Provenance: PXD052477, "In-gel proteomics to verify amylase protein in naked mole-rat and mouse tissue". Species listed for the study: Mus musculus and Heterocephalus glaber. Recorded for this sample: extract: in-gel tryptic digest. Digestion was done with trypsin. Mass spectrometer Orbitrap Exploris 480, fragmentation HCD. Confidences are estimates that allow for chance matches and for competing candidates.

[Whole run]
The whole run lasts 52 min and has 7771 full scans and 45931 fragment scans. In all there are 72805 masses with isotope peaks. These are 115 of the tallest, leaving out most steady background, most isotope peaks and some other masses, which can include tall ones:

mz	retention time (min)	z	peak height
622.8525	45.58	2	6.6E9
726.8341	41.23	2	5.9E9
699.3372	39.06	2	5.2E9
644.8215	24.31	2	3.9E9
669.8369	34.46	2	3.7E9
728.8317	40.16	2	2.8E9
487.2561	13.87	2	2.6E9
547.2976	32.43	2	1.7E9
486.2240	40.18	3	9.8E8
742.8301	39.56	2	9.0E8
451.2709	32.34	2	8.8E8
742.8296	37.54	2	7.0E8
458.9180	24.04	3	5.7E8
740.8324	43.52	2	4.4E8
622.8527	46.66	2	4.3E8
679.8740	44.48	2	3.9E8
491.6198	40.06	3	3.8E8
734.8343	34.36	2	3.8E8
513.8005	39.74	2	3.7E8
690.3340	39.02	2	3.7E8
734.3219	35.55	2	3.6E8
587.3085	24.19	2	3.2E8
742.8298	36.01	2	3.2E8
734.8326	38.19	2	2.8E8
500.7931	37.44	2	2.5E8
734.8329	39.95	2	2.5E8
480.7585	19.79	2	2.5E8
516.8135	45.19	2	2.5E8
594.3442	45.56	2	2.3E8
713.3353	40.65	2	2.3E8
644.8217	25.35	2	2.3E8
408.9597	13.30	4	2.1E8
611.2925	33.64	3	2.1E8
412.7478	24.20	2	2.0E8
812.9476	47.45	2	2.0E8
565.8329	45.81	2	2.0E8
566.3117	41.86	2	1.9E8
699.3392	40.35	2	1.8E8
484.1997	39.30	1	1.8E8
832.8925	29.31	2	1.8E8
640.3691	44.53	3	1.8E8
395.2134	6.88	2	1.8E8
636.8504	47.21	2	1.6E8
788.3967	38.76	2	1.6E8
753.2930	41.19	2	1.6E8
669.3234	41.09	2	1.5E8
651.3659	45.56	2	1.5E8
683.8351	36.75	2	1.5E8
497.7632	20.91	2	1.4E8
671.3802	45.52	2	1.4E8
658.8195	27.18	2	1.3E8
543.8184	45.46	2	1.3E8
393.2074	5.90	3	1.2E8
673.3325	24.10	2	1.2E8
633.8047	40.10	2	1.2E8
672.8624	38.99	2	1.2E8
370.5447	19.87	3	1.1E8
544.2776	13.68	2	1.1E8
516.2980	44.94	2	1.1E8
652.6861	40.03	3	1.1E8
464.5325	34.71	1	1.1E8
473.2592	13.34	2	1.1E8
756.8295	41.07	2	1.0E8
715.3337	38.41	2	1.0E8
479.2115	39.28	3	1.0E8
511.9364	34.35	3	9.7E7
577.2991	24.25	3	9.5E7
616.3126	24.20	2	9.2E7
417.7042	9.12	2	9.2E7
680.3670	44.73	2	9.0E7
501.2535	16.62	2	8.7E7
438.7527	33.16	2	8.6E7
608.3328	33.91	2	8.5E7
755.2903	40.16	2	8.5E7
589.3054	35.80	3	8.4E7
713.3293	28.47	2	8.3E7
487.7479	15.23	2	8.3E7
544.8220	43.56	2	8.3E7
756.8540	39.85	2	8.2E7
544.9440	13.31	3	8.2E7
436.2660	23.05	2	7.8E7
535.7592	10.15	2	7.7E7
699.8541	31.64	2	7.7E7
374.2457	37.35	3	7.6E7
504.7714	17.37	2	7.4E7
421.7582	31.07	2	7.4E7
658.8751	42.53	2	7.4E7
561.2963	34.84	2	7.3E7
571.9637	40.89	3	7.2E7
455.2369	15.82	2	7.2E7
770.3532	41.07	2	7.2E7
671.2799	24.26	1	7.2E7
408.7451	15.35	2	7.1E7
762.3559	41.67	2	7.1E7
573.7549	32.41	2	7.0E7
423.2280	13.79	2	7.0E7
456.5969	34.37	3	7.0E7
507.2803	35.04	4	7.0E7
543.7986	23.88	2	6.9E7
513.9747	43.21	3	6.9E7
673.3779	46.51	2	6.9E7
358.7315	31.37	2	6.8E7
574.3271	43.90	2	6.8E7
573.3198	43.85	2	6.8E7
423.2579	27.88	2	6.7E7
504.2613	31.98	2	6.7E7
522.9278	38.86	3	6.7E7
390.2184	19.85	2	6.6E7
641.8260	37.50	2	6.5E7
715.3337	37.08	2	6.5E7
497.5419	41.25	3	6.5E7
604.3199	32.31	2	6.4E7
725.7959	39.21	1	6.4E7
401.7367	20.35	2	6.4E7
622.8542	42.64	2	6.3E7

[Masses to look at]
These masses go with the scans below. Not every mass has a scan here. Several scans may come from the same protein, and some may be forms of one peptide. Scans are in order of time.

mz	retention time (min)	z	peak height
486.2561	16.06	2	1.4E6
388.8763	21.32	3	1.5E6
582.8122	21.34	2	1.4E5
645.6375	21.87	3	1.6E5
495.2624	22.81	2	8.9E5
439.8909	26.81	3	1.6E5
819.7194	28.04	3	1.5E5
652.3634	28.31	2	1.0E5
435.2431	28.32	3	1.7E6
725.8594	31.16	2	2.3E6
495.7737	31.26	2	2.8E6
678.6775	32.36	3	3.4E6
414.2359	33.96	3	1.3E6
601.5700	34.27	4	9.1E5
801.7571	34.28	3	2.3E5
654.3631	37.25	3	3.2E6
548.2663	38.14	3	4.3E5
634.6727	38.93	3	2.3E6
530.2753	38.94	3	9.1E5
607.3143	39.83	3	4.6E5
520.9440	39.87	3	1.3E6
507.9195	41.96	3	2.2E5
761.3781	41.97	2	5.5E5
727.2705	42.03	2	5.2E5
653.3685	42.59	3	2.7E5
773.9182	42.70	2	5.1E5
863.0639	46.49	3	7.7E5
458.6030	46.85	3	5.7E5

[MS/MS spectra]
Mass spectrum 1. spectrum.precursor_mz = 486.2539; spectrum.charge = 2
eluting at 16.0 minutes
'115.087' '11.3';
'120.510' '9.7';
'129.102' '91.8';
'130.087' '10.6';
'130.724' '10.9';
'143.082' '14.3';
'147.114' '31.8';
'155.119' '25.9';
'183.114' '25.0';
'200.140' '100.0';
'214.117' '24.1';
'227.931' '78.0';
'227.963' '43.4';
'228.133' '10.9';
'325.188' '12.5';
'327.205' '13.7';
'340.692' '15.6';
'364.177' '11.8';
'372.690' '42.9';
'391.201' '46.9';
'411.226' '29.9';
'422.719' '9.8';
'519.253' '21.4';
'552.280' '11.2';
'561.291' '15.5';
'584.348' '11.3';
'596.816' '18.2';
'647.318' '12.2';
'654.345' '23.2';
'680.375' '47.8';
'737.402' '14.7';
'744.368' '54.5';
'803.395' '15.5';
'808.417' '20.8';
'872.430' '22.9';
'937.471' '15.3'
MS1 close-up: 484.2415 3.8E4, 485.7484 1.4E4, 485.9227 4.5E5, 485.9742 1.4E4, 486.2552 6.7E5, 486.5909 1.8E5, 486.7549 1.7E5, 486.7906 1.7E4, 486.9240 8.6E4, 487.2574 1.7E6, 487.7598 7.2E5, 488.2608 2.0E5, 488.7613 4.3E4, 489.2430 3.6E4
Annotation: {"147.114": "y1 +K", "391.201": "y3 +PM(ox)", "519.253": "y5 +GA", "647.318": "y6 +Q", "744.368": "y7 +P", "372.690": "y7++", "228.133": "b2 +NI", "325.188": "b3 +P", "129.102": "y1-H2O", "130.087": "y1-NH3", "327.205": "y3-CH4SO", "680.375": "y7-CH4SO", "340.692": "y7-CH4SO++", "364.177": "y7-NH3++", "200.140": "a2"}
Likeliest peptide: NIPQGAPM(ox)K, 0.85

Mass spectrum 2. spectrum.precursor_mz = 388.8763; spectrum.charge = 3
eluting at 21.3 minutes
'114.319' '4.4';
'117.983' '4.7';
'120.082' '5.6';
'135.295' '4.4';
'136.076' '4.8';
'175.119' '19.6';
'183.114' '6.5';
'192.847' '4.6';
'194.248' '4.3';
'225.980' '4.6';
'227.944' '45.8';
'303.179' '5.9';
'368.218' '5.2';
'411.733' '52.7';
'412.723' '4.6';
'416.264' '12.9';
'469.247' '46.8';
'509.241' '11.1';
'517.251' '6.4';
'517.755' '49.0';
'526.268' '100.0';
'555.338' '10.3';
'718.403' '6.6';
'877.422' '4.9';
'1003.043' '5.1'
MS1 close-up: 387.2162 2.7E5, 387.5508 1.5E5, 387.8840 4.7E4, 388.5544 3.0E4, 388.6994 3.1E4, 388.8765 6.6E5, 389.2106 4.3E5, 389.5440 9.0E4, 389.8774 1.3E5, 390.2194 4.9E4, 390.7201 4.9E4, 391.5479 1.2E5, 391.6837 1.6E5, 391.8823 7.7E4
Annotation: {"175.119": "y1 +R", "303.179": "y2 +Q", "416.264": "y3 +L", "368.218": "y5++ +YR", "411.733": "y6++ +S", "469.247": "y7++ +D", "526.268": "y8++ +N", "555.338": "y4-NH3", "718.403": "y5-NH3", "517.755": "y8-NH3++", "136.076": "imm Y"}
Likeliest peptide: LNDSYRLQR, 0.99

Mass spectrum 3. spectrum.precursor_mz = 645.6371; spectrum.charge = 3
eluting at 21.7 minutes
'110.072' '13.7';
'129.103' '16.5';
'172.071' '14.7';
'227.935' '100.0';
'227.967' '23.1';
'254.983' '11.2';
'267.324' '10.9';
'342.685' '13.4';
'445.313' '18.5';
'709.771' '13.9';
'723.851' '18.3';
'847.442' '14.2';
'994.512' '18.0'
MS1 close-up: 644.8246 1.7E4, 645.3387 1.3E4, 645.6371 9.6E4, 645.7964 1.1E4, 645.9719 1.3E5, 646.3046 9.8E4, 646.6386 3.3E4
Annotation: {"445.313": "y4", "847.442": "y8", "994.512": "y9 +F", "723.851": "y13++", "172.071": "b2 +GN", "129.103": "y1-H2O", "110.072": "imm H"}
Likeliest peptide: GNAM(ox)VEEGHFASEDVKAK, 0.90

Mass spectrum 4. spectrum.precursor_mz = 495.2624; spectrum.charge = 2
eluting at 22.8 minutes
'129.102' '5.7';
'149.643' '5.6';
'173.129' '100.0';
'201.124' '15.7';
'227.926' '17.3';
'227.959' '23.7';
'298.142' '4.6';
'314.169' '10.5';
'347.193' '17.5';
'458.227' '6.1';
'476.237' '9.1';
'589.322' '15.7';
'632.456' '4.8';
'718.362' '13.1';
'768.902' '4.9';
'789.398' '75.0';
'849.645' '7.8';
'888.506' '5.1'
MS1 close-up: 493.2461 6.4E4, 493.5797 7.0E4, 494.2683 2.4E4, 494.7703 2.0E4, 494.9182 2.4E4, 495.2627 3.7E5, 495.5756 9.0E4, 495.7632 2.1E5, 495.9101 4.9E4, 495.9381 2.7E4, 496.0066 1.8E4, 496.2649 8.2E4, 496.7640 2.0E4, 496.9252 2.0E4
Annotation: {"347.193": "y3 +AEK", "476.237": "y4 +E", "589.322": "y5 +L", "718.362": "y6 +E", "789.398": "y7 +A", "201.124": "b2 +TV", "129.102": "y1-H2O", "458.227": "y4-H2O", "173.129": "a2", "314.169": "int(AEL)"}
Likeliest peptide: TVAELEAEK, 0.99

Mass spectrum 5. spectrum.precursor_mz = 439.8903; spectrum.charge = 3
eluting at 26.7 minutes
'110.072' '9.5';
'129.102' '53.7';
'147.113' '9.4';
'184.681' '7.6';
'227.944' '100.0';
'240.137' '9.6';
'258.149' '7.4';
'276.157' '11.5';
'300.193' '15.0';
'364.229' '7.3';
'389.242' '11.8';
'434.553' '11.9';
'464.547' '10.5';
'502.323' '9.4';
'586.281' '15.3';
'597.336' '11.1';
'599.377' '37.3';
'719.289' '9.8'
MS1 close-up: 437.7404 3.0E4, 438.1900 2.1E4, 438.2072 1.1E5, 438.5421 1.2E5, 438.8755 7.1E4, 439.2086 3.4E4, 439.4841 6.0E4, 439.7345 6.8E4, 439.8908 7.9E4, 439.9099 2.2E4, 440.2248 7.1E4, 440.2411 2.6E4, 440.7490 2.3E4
Annotation: {"147.113": "y1 +K", "276.157": "y2 +E", "389.242": "y3 +L", "599.377": "y5 +IP", "300.193": "y5++", "719.289": "b6", "129.102": "y1-H2O", "258.149": "y2-H2O"}
Likeliest peptide: MC(cam)LEANIPLEK, 0.75; else MC(cam)LEANPILEK, 0.15
These differ by one swap of neighbours.

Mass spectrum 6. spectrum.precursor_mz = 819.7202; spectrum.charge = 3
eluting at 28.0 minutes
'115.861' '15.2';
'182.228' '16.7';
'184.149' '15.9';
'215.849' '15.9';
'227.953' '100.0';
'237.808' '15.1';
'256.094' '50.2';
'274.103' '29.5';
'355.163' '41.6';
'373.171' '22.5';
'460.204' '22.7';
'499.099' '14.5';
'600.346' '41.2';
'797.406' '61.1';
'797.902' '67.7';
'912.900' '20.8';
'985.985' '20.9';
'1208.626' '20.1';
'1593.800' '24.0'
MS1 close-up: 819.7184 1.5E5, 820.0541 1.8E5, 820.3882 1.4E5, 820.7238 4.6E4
Annotation: {"600.346": "y5", "1208.626": "y10", "1593.800": "y14", "274.103": "b3 +(ac)-SGS", "373.171": "b4 +V", "460.204": "b5 +S", "256.094": "b3-H2O", "355.163": "b4-H2O"}
Likeliest peptide: (ac)-SGSVSSSTEPSSNSYETKPTNLR, 0.90

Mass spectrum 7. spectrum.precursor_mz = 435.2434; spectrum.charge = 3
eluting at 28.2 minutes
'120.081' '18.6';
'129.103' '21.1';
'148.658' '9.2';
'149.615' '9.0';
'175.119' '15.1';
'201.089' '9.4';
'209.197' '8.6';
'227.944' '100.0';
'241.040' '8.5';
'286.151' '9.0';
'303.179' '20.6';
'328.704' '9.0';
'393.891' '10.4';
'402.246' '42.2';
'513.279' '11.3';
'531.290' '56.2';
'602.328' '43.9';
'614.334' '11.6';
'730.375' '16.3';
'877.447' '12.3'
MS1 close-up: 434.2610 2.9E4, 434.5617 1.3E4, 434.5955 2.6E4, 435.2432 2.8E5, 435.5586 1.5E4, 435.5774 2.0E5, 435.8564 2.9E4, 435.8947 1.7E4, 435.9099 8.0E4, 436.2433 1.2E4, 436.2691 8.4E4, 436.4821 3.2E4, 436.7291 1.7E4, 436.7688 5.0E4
Annotation: {"175.119": "y1 +R", "303.179": "y2 +Q", "402.246": "y3 +V", "531.290": "y4 +E", "602.328": "y5 +A", "730.375": "y7 +GA", "877.447": "y8 +F", "286.151": "y2-NH3", "513.279": "y4-H2O", "614.334": "b6-NH3", "201.089": "int(AE)", "120.081": "imm F"}
Likeliest peptide: QGKLFGAAEVQR, 0.99

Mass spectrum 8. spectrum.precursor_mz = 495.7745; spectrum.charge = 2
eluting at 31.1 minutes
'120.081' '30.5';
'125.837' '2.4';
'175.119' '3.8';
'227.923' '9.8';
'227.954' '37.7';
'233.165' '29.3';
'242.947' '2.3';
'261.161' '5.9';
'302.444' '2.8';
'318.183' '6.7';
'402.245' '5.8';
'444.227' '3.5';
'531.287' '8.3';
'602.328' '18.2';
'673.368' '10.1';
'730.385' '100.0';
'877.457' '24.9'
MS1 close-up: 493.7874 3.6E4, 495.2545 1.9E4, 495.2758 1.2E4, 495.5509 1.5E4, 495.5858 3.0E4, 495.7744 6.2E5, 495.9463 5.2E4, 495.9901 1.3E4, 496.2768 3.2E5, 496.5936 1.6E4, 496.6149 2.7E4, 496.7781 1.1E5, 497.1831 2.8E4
Against scan 7, the neutral mass is about 313.17 Da lighter. The peaks in common include scan 7's y1, y3, y4, y5, y7 and y8.
Annotation: {"175.119": "y1 +R", "402.245": "y3 +VQ", "531.287": "y4 +E", "602.328": "y5 +A", "673.368": "y6 +A", "730.385": "y7 +G", "877.457": "y8 +F", "261.161": "b2 +LF", "318.183": "b3 +G", "233.165": "a2", "120.081": "imm F"}
Likeliest peptide: LFGAAEVQR, 0.99

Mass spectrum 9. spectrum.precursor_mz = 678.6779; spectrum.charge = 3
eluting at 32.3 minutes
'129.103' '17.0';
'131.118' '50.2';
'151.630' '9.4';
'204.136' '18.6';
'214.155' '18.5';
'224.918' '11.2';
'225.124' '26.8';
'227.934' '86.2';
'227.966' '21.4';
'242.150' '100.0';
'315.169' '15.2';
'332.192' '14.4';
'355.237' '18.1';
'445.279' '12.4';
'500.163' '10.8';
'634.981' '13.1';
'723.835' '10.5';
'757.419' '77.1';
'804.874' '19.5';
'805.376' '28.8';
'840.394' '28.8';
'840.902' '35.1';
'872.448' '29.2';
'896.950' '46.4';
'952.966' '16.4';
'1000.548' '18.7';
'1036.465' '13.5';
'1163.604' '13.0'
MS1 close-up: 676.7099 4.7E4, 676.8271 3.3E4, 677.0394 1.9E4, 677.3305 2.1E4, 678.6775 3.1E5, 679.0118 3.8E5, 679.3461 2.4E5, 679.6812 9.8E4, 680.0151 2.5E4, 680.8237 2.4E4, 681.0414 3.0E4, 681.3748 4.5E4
Annotation: {"204.136": "y2 +GK", "332.192": "y3 +Q", "445.279": "y4 +L", "757.419": "y7 +PTN", "872.448": "y8 +D", "1000.548": "y9 +K", "1163.604": "y10 +Y", "804.874": "y14++", "840.394": "y15++ +A", "896.950": "y16++ +I", "242.150": "b2 +LQ", "355.237": "b3 +I", "129.103": "y1-H2O", "315.169": "y3-NH3", "225.124": "b2-NH3", "214.155": "a2", "805.376": "y14++ isotope", "840.902": "y15++ isotope"}
Likeliest peptide: LQIASDENYKDPTNLQGK, 0.99

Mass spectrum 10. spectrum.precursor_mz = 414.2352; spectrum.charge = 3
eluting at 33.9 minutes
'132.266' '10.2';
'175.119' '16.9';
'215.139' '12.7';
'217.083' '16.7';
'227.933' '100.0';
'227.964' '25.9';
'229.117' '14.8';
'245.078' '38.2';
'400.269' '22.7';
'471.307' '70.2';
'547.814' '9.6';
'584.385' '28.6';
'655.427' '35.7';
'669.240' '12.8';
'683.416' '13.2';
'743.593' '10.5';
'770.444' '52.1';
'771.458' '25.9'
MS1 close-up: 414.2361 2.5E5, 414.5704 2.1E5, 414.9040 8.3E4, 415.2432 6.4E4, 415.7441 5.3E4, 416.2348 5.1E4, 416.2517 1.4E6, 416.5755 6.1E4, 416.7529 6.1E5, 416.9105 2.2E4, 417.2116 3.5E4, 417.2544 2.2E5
Annotation: {"175.119": "y1 +R", "400.269": "y3 +PK", "471.307": "y4 +A", "584.385": "y5 +I", "655.427": "y6 +A", "770.444": "y7 +D", "229.117": "b2 +ID", "217.083": "int(DE-CO)", "245.078": "int(DE)"}
Likeliest peptide: IDELDAIAPKR, 0.99

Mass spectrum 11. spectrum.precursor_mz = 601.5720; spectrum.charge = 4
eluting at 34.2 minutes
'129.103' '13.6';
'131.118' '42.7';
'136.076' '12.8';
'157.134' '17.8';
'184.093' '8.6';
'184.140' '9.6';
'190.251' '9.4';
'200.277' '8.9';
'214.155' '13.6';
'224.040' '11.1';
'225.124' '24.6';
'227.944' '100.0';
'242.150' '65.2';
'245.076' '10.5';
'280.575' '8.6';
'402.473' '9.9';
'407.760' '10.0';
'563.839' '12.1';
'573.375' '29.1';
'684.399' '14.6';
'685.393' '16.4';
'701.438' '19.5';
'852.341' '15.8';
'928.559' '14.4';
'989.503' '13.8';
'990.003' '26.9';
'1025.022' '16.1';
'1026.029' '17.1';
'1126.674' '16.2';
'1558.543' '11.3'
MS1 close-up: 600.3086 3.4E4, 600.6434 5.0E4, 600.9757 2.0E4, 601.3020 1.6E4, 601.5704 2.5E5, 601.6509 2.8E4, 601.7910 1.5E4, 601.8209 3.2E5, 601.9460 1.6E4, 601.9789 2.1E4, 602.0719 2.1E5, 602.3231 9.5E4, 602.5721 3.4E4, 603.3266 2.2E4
Relative to scan 9, the neutral mass is about 369.25 Da heavier. The peaks in common include scan 9's b2. Shifted by that mass, divided by the ion's charge: that scan's y2 to 573.375 (y5 here), y3 to 701.438 (y6 here), y7 to 1126.674 (y10 here), y14++ to 989.503 (y17++ here), y15++ to 1025.022 (y18++ here).
Annotation: {"573.375": "y5", "701.438": "y6 +Q", "407.760": "y7++ +L", "928.559": "y8 +N", "1126.674": "y10 +PT", "563.839": "y10++", "685.393": "y12++ +KD", "989.503": "y17++", "1025.022": "y18++ +A", "242.150": "b2 +LQ", "129.103": "y1-H2O", "684.399": "y6-NH3", "225.124": "b2-NH3", "214.155": "a2", "245.076": "int(DE)", "136.076": "imm Y", "990.003": "y17++ isotope"}
Likeliest peptide: LQIASDENYKDPTNLQGKLQK, 0.90

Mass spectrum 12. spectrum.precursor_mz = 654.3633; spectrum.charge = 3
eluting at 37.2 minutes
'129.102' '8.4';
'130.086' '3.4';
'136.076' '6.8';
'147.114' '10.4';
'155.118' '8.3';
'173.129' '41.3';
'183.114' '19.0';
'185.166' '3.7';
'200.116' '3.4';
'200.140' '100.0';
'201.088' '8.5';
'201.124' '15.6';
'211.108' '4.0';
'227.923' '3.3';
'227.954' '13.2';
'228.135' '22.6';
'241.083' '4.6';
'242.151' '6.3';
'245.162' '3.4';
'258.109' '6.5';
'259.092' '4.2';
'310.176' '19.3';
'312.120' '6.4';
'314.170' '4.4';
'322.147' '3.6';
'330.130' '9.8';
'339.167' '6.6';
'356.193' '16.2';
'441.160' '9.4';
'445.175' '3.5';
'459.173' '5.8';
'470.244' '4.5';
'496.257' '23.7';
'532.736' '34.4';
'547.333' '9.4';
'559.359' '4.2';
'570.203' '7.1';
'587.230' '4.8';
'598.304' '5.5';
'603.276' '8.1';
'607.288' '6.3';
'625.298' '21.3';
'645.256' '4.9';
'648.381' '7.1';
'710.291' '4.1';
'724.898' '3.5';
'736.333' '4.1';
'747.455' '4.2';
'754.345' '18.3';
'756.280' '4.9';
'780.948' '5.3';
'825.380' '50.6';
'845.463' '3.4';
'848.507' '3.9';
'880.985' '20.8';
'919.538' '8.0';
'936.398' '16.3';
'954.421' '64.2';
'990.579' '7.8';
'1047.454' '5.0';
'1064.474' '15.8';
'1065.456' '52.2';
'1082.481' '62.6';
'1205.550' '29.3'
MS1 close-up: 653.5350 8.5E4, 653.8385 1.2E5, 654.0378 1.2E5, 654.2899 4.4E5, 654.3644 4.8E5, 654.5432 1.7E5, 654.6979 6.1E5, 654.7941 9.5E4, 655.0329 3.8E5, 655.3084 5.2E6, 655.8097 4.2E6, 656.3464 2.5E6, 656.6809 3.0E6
Annotation: {"147.114": "y1 +K", "547.333": "y4 +PFR", "648.381": "y5 +T", "747.455": "y6 +V", "848.507": "y7 +T", "919.538": "y8 +A", "990.579": "y9 +A", "780.948": "y14++", "845.463": "y15++ +E", "880.985": "y16++ +A", "201.124": "b2 +TV", "129.102": "y1-H2O", "130.086": "y1-NH3", "183.114": "b2-H2O", "173.129": "a2"}
Likeliest peptide: TVAELEAEKAATVTPFRK, 0.99
Probably co-isolated: NLQEAEEWYK (2+, m/z 655.31): b2 228.135, y2 310.176, b3 356.193, y3 496.257, y4 625.298, y5 754.345, y6 825.380, y7 954.421, y8 1082.481

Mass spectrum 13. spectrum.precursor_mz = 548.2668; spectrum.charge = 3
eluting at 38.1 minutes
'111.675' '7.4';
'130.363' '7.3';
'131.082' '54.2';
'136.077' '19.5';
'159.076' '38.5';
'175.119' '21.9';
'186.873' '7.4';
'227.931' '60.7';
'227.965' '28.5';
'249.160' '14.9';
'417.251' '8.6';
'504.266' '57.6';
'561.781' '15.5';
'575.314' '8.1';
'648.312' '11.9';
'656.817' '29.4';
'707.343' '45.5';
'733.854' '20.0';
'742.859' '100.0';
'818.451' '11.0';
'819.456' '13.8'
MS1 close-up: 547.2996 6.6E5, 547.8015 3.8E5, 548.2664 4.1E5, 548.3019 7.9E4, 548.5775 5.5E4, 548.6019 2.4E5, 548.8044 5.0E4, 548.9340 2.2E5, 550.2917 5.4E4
Annotation: {"175.119": "y1 +R", "575.314": "y5", "504.266": "y8++ +ERF", "561.781": "y9++ +D", "656.817": "y10++ +W(kyn)", "707.343": "y11++ +T", "742.859": "y12++ +A", "159.076": "b2 +SA", "733.854": "y12-H2O++", "131.082": "a2"}
Likeliest peptide: SAATW(kyn)DERFSALER, 0.90

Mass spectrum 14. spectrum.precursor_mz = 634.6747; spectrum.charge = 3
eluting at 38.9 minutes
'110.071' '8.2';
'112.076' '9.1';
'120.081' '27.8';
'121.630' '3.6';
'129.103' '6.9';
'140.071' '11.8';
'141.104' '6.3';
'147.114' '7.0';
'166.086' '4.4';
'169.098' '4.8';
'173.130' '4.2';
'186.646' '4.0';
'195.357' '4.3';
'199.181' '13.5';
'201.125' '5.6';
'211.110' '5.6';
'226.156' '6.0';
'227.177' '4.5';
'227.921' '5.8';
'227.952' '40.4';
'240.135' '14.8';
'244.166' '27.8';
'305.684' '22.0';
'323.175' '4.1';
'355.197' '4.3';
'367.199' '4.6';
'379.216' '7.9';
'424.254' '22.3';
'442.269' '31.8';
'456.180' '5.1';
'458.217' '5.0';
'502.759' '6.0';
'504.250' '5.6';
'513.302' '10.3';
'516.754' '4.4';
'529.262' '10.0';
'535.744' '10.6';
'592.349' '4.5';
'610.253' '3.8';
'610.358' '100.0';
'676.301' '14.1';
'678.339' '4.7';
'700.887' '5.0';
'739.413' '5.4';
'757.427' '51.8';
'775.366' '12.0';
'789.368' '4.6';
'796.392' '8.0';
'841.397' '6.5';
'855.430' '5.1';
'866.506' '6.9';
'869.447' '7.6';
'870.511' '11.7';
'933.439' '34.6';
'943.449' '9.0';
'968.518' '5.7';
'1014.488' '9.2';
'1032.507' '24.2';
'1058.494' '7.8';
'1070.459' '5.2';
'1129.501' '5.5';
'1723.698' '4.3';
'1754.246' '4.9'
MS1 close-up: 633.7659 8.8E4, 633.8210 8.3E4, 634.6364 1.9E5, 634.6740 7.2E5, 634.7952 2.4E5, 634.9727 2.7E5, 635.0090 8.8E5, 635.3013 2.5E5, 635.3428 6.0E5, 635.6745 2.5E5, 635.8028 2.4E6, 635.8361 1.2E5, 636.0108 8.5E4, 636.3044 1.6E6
Annotation: {"147.114": "y1 +K", "244.166": "y2 +P", "442.269": "y4 +PT", "513.302": "y5 +A", "610.358": "y6 +P", "305.684": "y6++", "757.427": "y7 +F", "379.216": "y7++", "870.511": "y8 +I", "504.250": "b5", "933.439": "b9", "1032.507": "b10 +V", "516.754": "b10++", "129.103": "y1-H2O", "226.156": "y2-H2O", "424.254": "y4-H2O", "592.349": "y6-H2O", "739.413": "y7-H2O", "240.135": "b3-H2O", "458.217": "b9-H2O++", "1014.488": "b10-H2O", "869.447": "b17-H2O++", "141.104": "int(PA-CO)", "169.098": "int(PA)", "173.130": "int(TV-CO)", "201.125": "int(TV)", "367.199": "int(PAPT)", "120.081": "imm F"}
Likeliest peptide: GTVVM(ox)KDGEVIFPAPTPK, 0.99

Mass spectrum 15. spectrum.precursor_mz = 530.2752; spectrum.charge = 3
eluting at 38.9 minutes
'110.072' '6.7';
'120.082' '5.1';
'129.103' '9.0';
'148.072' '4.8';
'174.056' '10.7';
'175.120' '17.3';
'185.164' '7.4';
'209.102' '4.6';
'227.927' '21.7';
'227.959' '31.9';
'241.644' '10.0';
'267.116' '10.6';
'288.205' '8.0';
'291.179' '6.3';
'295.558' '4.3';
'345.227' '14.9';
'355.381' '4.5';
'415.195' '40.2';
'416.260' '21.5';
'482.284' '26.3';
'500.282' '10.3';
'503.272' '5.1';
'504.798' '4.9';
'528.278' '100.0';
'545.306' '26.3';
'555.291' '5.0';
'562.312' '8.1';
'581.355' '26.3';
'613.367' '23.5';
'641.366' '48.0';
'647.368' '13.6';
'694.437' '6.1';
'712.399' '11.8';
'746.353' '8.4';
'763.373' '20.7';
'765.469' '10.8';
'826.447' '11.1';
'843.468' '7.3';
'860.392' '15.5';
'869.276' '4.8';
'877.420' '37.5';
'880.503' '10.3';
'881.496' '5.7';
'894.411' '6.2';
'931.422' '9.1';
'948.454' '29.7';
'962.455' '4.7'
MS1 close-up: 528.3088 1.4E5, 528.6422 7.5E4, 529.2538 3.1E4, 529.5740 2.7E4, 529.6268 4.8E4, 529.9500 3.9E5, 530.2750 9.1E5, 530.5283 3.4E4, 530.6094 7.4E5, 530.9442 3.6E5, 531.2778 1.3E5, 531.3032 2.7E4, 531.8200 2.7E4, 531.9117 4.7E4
Annotation: {"175.120": "y1 +R", "288.205": "y2 +I", "416.260": "y3 +Q", "545.306": "y4 +E", "763.373": "y5 +W(diox)", "877.420": "y6 +N", "948.454": "y7 +A", "415.195": "b3 +REE", "528.278": "b4 +L", "641.366": "b5 +I", "712.399": "b6 +A", "826.447": "b7 +N", "746.353": "y5-NH3", "860.392": "y6-NH3", "931.422": "y7-NH3", "500.282": "a4", "613.367": "a5"}
Likeliest peptide: REELIANW(diox)EQIR, 0.90

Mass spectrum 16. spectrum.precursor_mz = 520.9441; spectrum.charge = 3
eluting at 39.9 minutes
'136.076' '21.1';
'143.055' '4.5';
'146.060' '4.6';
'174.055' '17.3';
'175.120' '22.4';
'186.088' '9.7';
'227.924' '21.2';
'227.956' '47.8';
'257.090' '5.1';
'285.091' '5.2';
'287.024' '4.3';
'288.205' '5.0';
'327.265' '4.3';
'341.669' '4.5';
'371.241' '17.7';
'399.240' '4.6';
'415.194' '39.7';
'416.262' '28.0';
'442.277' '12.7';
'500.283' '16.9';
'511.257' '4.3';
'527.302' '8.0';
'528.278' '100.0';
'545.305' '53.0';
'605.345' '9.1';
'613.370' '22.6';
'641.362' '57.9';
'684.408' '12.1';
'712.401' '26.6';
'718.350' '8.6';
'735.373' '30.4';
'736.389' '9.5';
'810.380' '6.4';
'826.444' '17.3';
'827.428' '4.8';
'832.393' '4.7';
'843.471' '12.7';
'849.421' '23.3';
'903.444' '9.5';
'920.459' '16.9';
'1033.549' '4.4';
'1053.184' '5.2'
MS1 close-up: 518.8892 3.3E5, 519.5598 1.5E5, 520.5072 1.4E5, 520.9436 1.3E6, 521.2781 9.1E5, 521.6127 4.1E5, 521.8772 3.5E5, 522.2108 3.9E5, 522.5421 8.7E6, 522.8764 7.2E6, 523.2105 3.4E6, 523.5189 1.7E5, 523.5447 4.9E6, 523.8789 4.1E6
Compared with scan 15, the neutral mass is about 27.99 Da lighter. Recurring here: scan 15's b4, b5, b6, b7, y1, y2, y3 and y4. Shifted by that mass: that scan's y5 to 735.373, y6 to 849.421, y7 to 920.459.
Annotation: {"175.120": "y1 +R", "288.205": "y2 +I", "416.262": "y3 +Q", "545.305": "y4 +E", "735.373": "y5 +W(kyn)", "849.421": "y6 +N", "920.459": "y7 +A", "1033.549": "y8 +I", "415.194": "b3 +REE", "528.278": "b4 +L", "641.362": "b5 +I", "712.401": "b6 +A", "826.444": "b7 +N", "399.240": "y3-NH3", "527.302": "y4-H2O", "718.350": "y5-NH3", "832.393": "y6-NH3", "903.444": "y7-NH3", "511.257": "b4-NH3", "500.283": "a4", "613.370": "a5", "684.408": "a6", "186.088": "int(AN)"}
Likeliest peptide: REELIANW(kyn)EQIR, 0.90

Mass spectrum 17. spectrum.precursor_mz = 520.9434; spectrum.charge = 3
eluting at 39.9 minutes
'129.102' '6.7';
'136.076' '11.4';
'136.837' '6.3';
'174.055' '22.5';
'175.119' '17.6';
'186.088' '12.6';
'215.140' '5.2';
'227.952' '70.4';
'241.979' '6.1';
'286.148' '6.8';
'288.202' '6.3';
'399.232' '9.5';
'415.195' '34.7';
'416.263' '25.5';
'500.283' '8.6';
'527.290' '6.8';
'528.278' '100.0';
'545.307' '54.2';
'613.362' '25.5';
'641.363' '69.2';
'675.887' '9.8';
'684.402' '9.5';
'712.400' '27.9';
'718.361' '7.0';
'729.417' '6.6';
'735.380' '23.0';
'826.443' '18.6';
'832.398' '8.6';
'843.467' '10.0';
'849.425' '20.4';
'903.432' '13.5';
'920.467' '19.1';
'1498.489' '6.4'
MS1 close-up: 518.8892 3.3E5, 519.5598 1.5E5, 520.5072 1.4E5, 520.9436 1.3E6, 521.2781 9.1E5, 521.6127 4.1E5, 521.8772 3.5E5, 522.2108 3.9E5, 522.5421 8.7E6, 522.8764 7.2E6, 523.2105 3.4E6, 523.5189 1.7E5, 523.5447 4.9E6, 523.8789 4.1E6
Same precursor as scan 16 and at about the same time. Shared peaks include scan 16's b7, y1, y2, y3, y4, y5, y6 and y7.
Annotation: {"175.119": "y1 +R", "288.202": "y2 +I", "416.263": "y3 +Q", "545.307": "y4 +E", "735.380": "y5 +W(kyn)", "849.425": "y6 +N", "920.467": "y7 +A", "286.148": "b2 +RE", "415.195": "b3 +E", "528.278": "b4 +L", "641.363": "b5 +I", "712.400": "b6 +A", "826.443": "b7 +N", "399.232": "y3-NH3", "527.290": "y4-H2O", "832.398": "y6-NH3", "903.432": "y7-NH3", "500.283": "a4", "684.402": "a6", "186.088": "int(AN)"}
Likeliest peptide: REELIANW(kyn)EQIR, 0.90

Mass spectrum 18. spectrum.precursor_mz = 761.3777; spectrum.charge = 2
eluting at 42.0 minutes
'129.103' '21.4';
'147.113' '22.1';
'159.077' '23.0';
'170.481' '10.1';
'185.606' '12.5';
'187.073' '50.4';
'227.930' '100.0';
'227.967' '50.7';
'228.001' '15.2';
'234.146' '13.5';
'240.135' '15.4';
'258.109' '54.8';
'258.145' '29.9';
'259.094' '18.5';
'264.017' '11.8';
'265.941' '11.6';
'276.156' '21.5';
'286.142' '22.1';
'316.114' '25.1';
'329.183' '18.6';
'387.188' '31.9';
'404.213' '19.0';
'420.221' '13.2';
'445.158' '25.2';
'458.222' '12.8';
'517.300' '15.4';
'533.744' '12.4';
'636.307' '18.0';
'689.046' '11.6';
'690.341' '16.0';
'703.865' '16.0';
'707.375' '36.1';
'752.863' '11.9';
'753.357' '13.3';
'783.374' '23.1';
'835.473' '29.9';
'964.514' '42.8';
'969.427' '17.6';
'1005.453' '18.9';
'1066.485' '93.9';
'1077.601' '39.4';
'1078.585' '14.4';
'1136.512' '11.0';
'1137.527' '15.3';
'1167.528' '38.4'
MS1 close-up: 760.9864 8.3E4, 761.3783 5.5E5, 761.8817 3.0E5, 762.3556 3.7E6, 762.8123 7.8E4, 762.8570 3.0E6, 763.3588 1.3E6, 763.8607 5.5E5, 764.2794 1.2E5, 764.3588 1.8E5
Annotation: {"147.113": "y1 +K", "276.156": "y2 +E", "404.213": "y3 +Q", "517.300": "y4 +I", "707.375": "y5 +W(kyn)", "835.473": "y6 +K", "964.514": "y7 +E", "1077.601": "y8 +L", "703.865": "y11++ +AEE", "187.073": "b2 +DA", "316.114": "b3 +E", "445.158": "b4 +E", "1005.453": "b8", "129.103": "y1-H2O", "258.145": "y2-H2O", "387.188": "y3-NH3", "690.341": "y5-NH3", "159.077": "a2", "752.863": "p-NH3++", "258.109": "int(QE)", "259.094": "int(EE)"}
Likeliest peptide: DAEELEKW(kyn)IQEK, 0.90

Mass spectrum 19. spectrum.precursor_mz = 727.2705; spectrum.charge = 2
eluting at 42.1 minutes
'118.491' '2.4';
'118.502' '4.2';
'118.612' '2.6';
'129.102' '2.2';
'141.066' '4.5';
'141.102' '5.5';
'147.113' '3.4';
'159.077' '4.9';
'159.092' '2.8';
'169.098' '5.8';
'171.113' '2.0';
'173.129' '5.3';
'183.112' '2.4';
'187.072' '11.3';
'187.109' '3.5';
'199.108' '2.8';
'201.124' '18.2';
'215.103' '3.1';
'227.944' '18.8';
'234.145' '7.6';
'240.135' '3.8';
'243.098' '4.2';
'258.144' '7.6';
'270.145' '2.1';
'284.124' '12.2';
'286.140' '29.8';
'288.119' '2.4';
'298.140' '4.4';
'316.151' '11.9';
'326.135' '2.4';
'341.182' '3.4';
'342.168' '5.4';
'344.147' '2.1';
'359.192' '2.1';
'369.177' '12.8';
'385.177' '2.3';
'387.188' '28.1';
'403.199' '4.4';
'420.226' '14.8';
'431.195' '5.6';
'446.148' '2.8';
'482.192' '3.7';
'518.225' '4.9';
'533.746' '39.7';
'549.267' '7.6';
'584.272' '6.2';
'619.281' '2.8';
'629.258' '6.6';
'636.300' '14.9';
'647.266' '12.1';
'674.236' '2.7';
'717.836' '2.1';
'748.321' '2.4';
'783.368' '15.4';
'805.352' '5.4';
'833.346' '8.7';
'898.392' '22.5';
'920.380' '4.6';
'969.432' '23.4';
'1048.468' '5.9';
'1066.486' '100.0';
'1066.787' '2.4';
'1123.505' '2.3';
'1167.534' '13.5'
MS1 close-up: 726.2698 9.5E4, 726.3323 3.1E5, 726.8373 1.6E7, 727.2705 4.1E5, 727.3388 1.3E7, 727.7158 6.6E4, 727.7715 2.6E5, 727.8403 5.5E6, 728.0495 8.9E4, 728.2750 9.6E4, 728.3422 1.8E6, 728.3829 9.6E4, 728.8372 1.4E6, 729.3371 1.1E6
Annotation: no assignments
Likeliest peptide: none found

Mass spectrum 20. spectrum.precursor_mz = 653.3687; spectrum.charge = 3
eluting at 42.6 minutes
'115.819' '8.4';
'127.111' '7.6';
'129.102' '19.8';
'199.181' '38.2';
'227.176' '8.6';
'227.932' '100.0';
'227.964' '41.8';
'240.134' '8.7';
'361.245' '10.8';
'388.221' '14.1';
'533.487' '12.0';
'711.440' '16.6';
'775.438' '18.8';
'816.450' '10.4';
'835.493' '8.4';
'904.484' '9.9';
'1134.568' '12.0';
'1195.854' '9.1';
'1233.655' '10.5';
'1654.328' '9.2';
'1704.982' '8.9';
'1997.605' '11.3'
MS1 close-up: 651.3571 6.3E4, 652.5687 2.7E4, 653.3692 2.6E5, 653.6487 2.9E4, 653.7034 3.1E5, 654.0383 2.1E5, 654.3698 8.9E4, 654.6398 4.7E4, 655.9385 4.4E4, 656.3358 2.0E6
Annotation: {"361.245": "y3 +TLK", "775.438": "y7", "388.221": "y7++", "904.484": "y8 +E", "1134.568": "y10 +TE", "1233.655": "y11 +V", "227.176": "b2 +LI", "129.102": "y1-H2O", "711.440": "y7-CH4SO", "199.181": "a2"}
Likeliest peptide: LIQLEKVTEEPM(ox)GITLK, 0.90

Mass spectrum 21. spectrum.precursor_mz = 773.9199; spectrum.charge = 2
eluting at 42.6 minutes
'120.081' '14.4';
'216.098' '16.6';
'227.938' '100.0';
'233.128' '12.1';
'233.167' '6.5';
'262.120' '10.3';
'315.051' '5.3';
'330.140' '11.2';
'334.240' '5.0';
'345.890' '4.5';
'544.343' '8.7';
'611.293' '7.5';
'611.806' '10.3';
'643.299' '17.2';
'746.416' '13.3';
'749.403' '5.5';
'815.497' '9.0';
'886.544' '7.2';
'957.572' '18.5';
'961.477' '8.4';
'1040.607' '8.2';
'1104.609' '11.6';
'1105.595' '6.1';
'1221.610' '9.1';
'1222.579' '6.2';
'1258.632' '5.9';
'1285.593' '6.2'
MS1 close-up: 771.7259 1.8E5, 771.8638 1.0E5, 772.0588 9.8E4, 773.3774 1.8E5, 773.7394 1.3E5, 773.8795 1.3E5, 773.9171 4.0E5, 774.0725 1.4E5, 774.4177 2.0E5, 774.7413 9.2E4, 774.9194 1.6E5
Annotation: {"544.343": "y5", "815.497": "y8 +ASI", "886.544": "y9 +A", "957.572": "y10 +A", "1104.609": "y11 +M(ox)", "216.098": "b2 +SQ", "330.140": "b3 +N", "1040.607": "y11-CH4SO"}
Likeliest peptide: SQNIM(ox)AAASIANIVK, 0.99

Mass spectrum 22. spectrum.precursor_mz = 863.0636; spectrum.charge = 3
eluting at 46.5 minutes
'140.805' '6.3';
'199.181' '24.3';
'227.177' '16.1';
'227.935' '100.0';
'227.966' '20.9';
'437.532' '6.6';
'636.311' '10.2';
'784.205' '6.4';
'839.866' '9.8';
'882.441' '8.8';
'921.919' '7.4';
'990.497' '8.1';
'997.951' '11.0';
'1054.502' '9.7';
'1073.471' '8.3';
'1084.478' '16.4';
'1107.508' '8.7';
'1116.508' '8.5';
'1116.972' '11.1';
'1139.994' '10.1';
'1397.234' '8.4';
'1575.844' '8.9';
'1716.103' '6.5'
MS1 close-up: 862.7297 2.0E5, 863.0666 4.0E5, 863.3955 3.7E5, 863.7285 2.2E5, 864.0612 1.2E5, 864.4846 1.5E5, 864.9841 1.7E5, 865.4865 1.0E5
Annotation: no assignments
Likeliest peptide: unknown

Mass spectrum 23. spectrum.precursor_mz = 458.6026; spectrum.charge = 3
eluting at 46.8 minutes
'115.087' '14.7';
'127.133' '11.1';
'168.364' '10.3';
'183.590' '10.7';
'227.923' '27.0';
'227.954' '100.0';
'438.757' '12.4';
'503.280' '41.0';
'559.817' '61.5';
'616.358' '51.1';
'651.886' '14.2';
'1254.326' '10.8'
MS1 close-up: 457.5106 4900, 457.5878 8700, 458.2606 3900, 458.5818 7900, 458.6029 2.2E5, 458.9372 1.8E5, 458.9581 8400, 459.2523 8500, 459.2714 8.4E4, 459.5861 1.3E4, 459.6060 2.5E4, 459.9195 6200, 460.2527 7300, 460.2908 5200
Annotation: {"438.757": "y6++", "503.280": "y7++ +E", "559.817": "y8++ +L", "616.358": "y9++ +L", "651.886": "y10++ +A", "115.087": "a2"}
Likeliest peptide: AALLELW(kyn)ELRR, 0.80

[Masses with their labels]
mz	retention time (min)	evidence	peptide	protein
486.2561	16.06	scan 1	NIPQGAPM(ox)K	Nnt
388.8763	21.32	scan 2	LNDSYRLQR	Sptan1
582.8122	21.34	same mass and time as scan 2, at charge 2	LNDSYRLQR	Sptan1
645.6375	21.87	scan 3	GNAM(ox)VEEGHFASEDVKAK	Sptan1
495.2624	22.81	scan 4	TVAELEAEK	Nnt
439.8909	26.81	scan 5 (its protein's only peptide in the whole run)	MC(cam)LEANIPLEK (uncertain)	Cggbp1, if the peptide is right (rests on one peptide)
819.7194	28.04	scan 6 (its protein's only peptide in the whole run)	(ac)-SGSVSSSTEPSSNSYETKPTNLR	Pfkfb2 (rests on one peptide)
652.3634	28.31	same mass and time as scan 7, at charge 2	QGKLFGAAEVQR	Sptan1
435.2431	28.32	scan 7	QGKLFGAAEVQR	Sptan1
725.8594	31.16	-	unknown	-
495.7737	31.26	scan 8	LFGAAEVQR	Sptan1
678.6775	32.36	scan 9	LQIASDENYKDPTNLQGK	Sptan1
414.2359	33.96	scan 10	IDELDAIAPKR	Vcp
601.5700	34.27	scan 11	LQIASDENYKDPTNLQGKLQK	Sptan1
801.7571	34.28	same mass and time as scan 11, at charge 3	LQIASDENYKDPTNLQGKLQK	Sptan1
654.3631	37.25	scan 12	TVAELEAEKAATVTPFRK	Nnt
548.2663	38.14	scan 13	SAATW(kyn)DERFSALER	Sptbn1
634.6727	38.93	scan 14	GTVVM(ox)KDGEVIFPAPTPK	Nnt
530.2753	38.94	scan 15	REELIANW(diox)EQIR	Sptan1
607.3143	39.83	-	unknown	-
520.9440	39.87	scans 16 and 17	REELIANW(kyn)EQIR	Sptan1
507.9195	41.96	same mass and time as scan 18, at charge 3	DAEELEKW(kyn)IQEK	Sptan1
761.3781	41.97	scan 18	DAEELEKW(kyn)IQEK	Sptan1
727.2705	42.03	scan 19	unknown	-
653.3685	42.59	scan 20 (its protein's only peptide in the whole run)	LIQLEKVTEEPM(ox)GITLK	MPP1 (rests on one peptide)
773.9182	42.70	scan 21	SQNIM(ox)AAASIANIVK	TCP1
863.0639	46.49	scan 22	unknown	-
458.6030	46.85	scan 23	AALLELW(kyn)ELRR (uncertain)	Sptan1, if the peptide is right

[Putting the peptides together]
- Scans 1, 4, 12 and 14: 4 peptides of NAD(P) transhydrogenase, mitochondrial (Nnt, A0AAX6PCT0, Heterocephalus glaber). These scans cover residues 425-451 and 454-471 of its 1086 residues.
- Scans 2, 3, 7, 8, 9, 11, 15, 16, 17 and 18: 8 peptides of Spectrin alpha chain, non-erythrocytic 1 (Sptan1, A0AAX6TCP1, Heterocephalus glaber). These scans cover residues 52-84, 248-259, 336-347, 357-365 and 847-864 of its 2498 residues. Scan 23 may belong here too.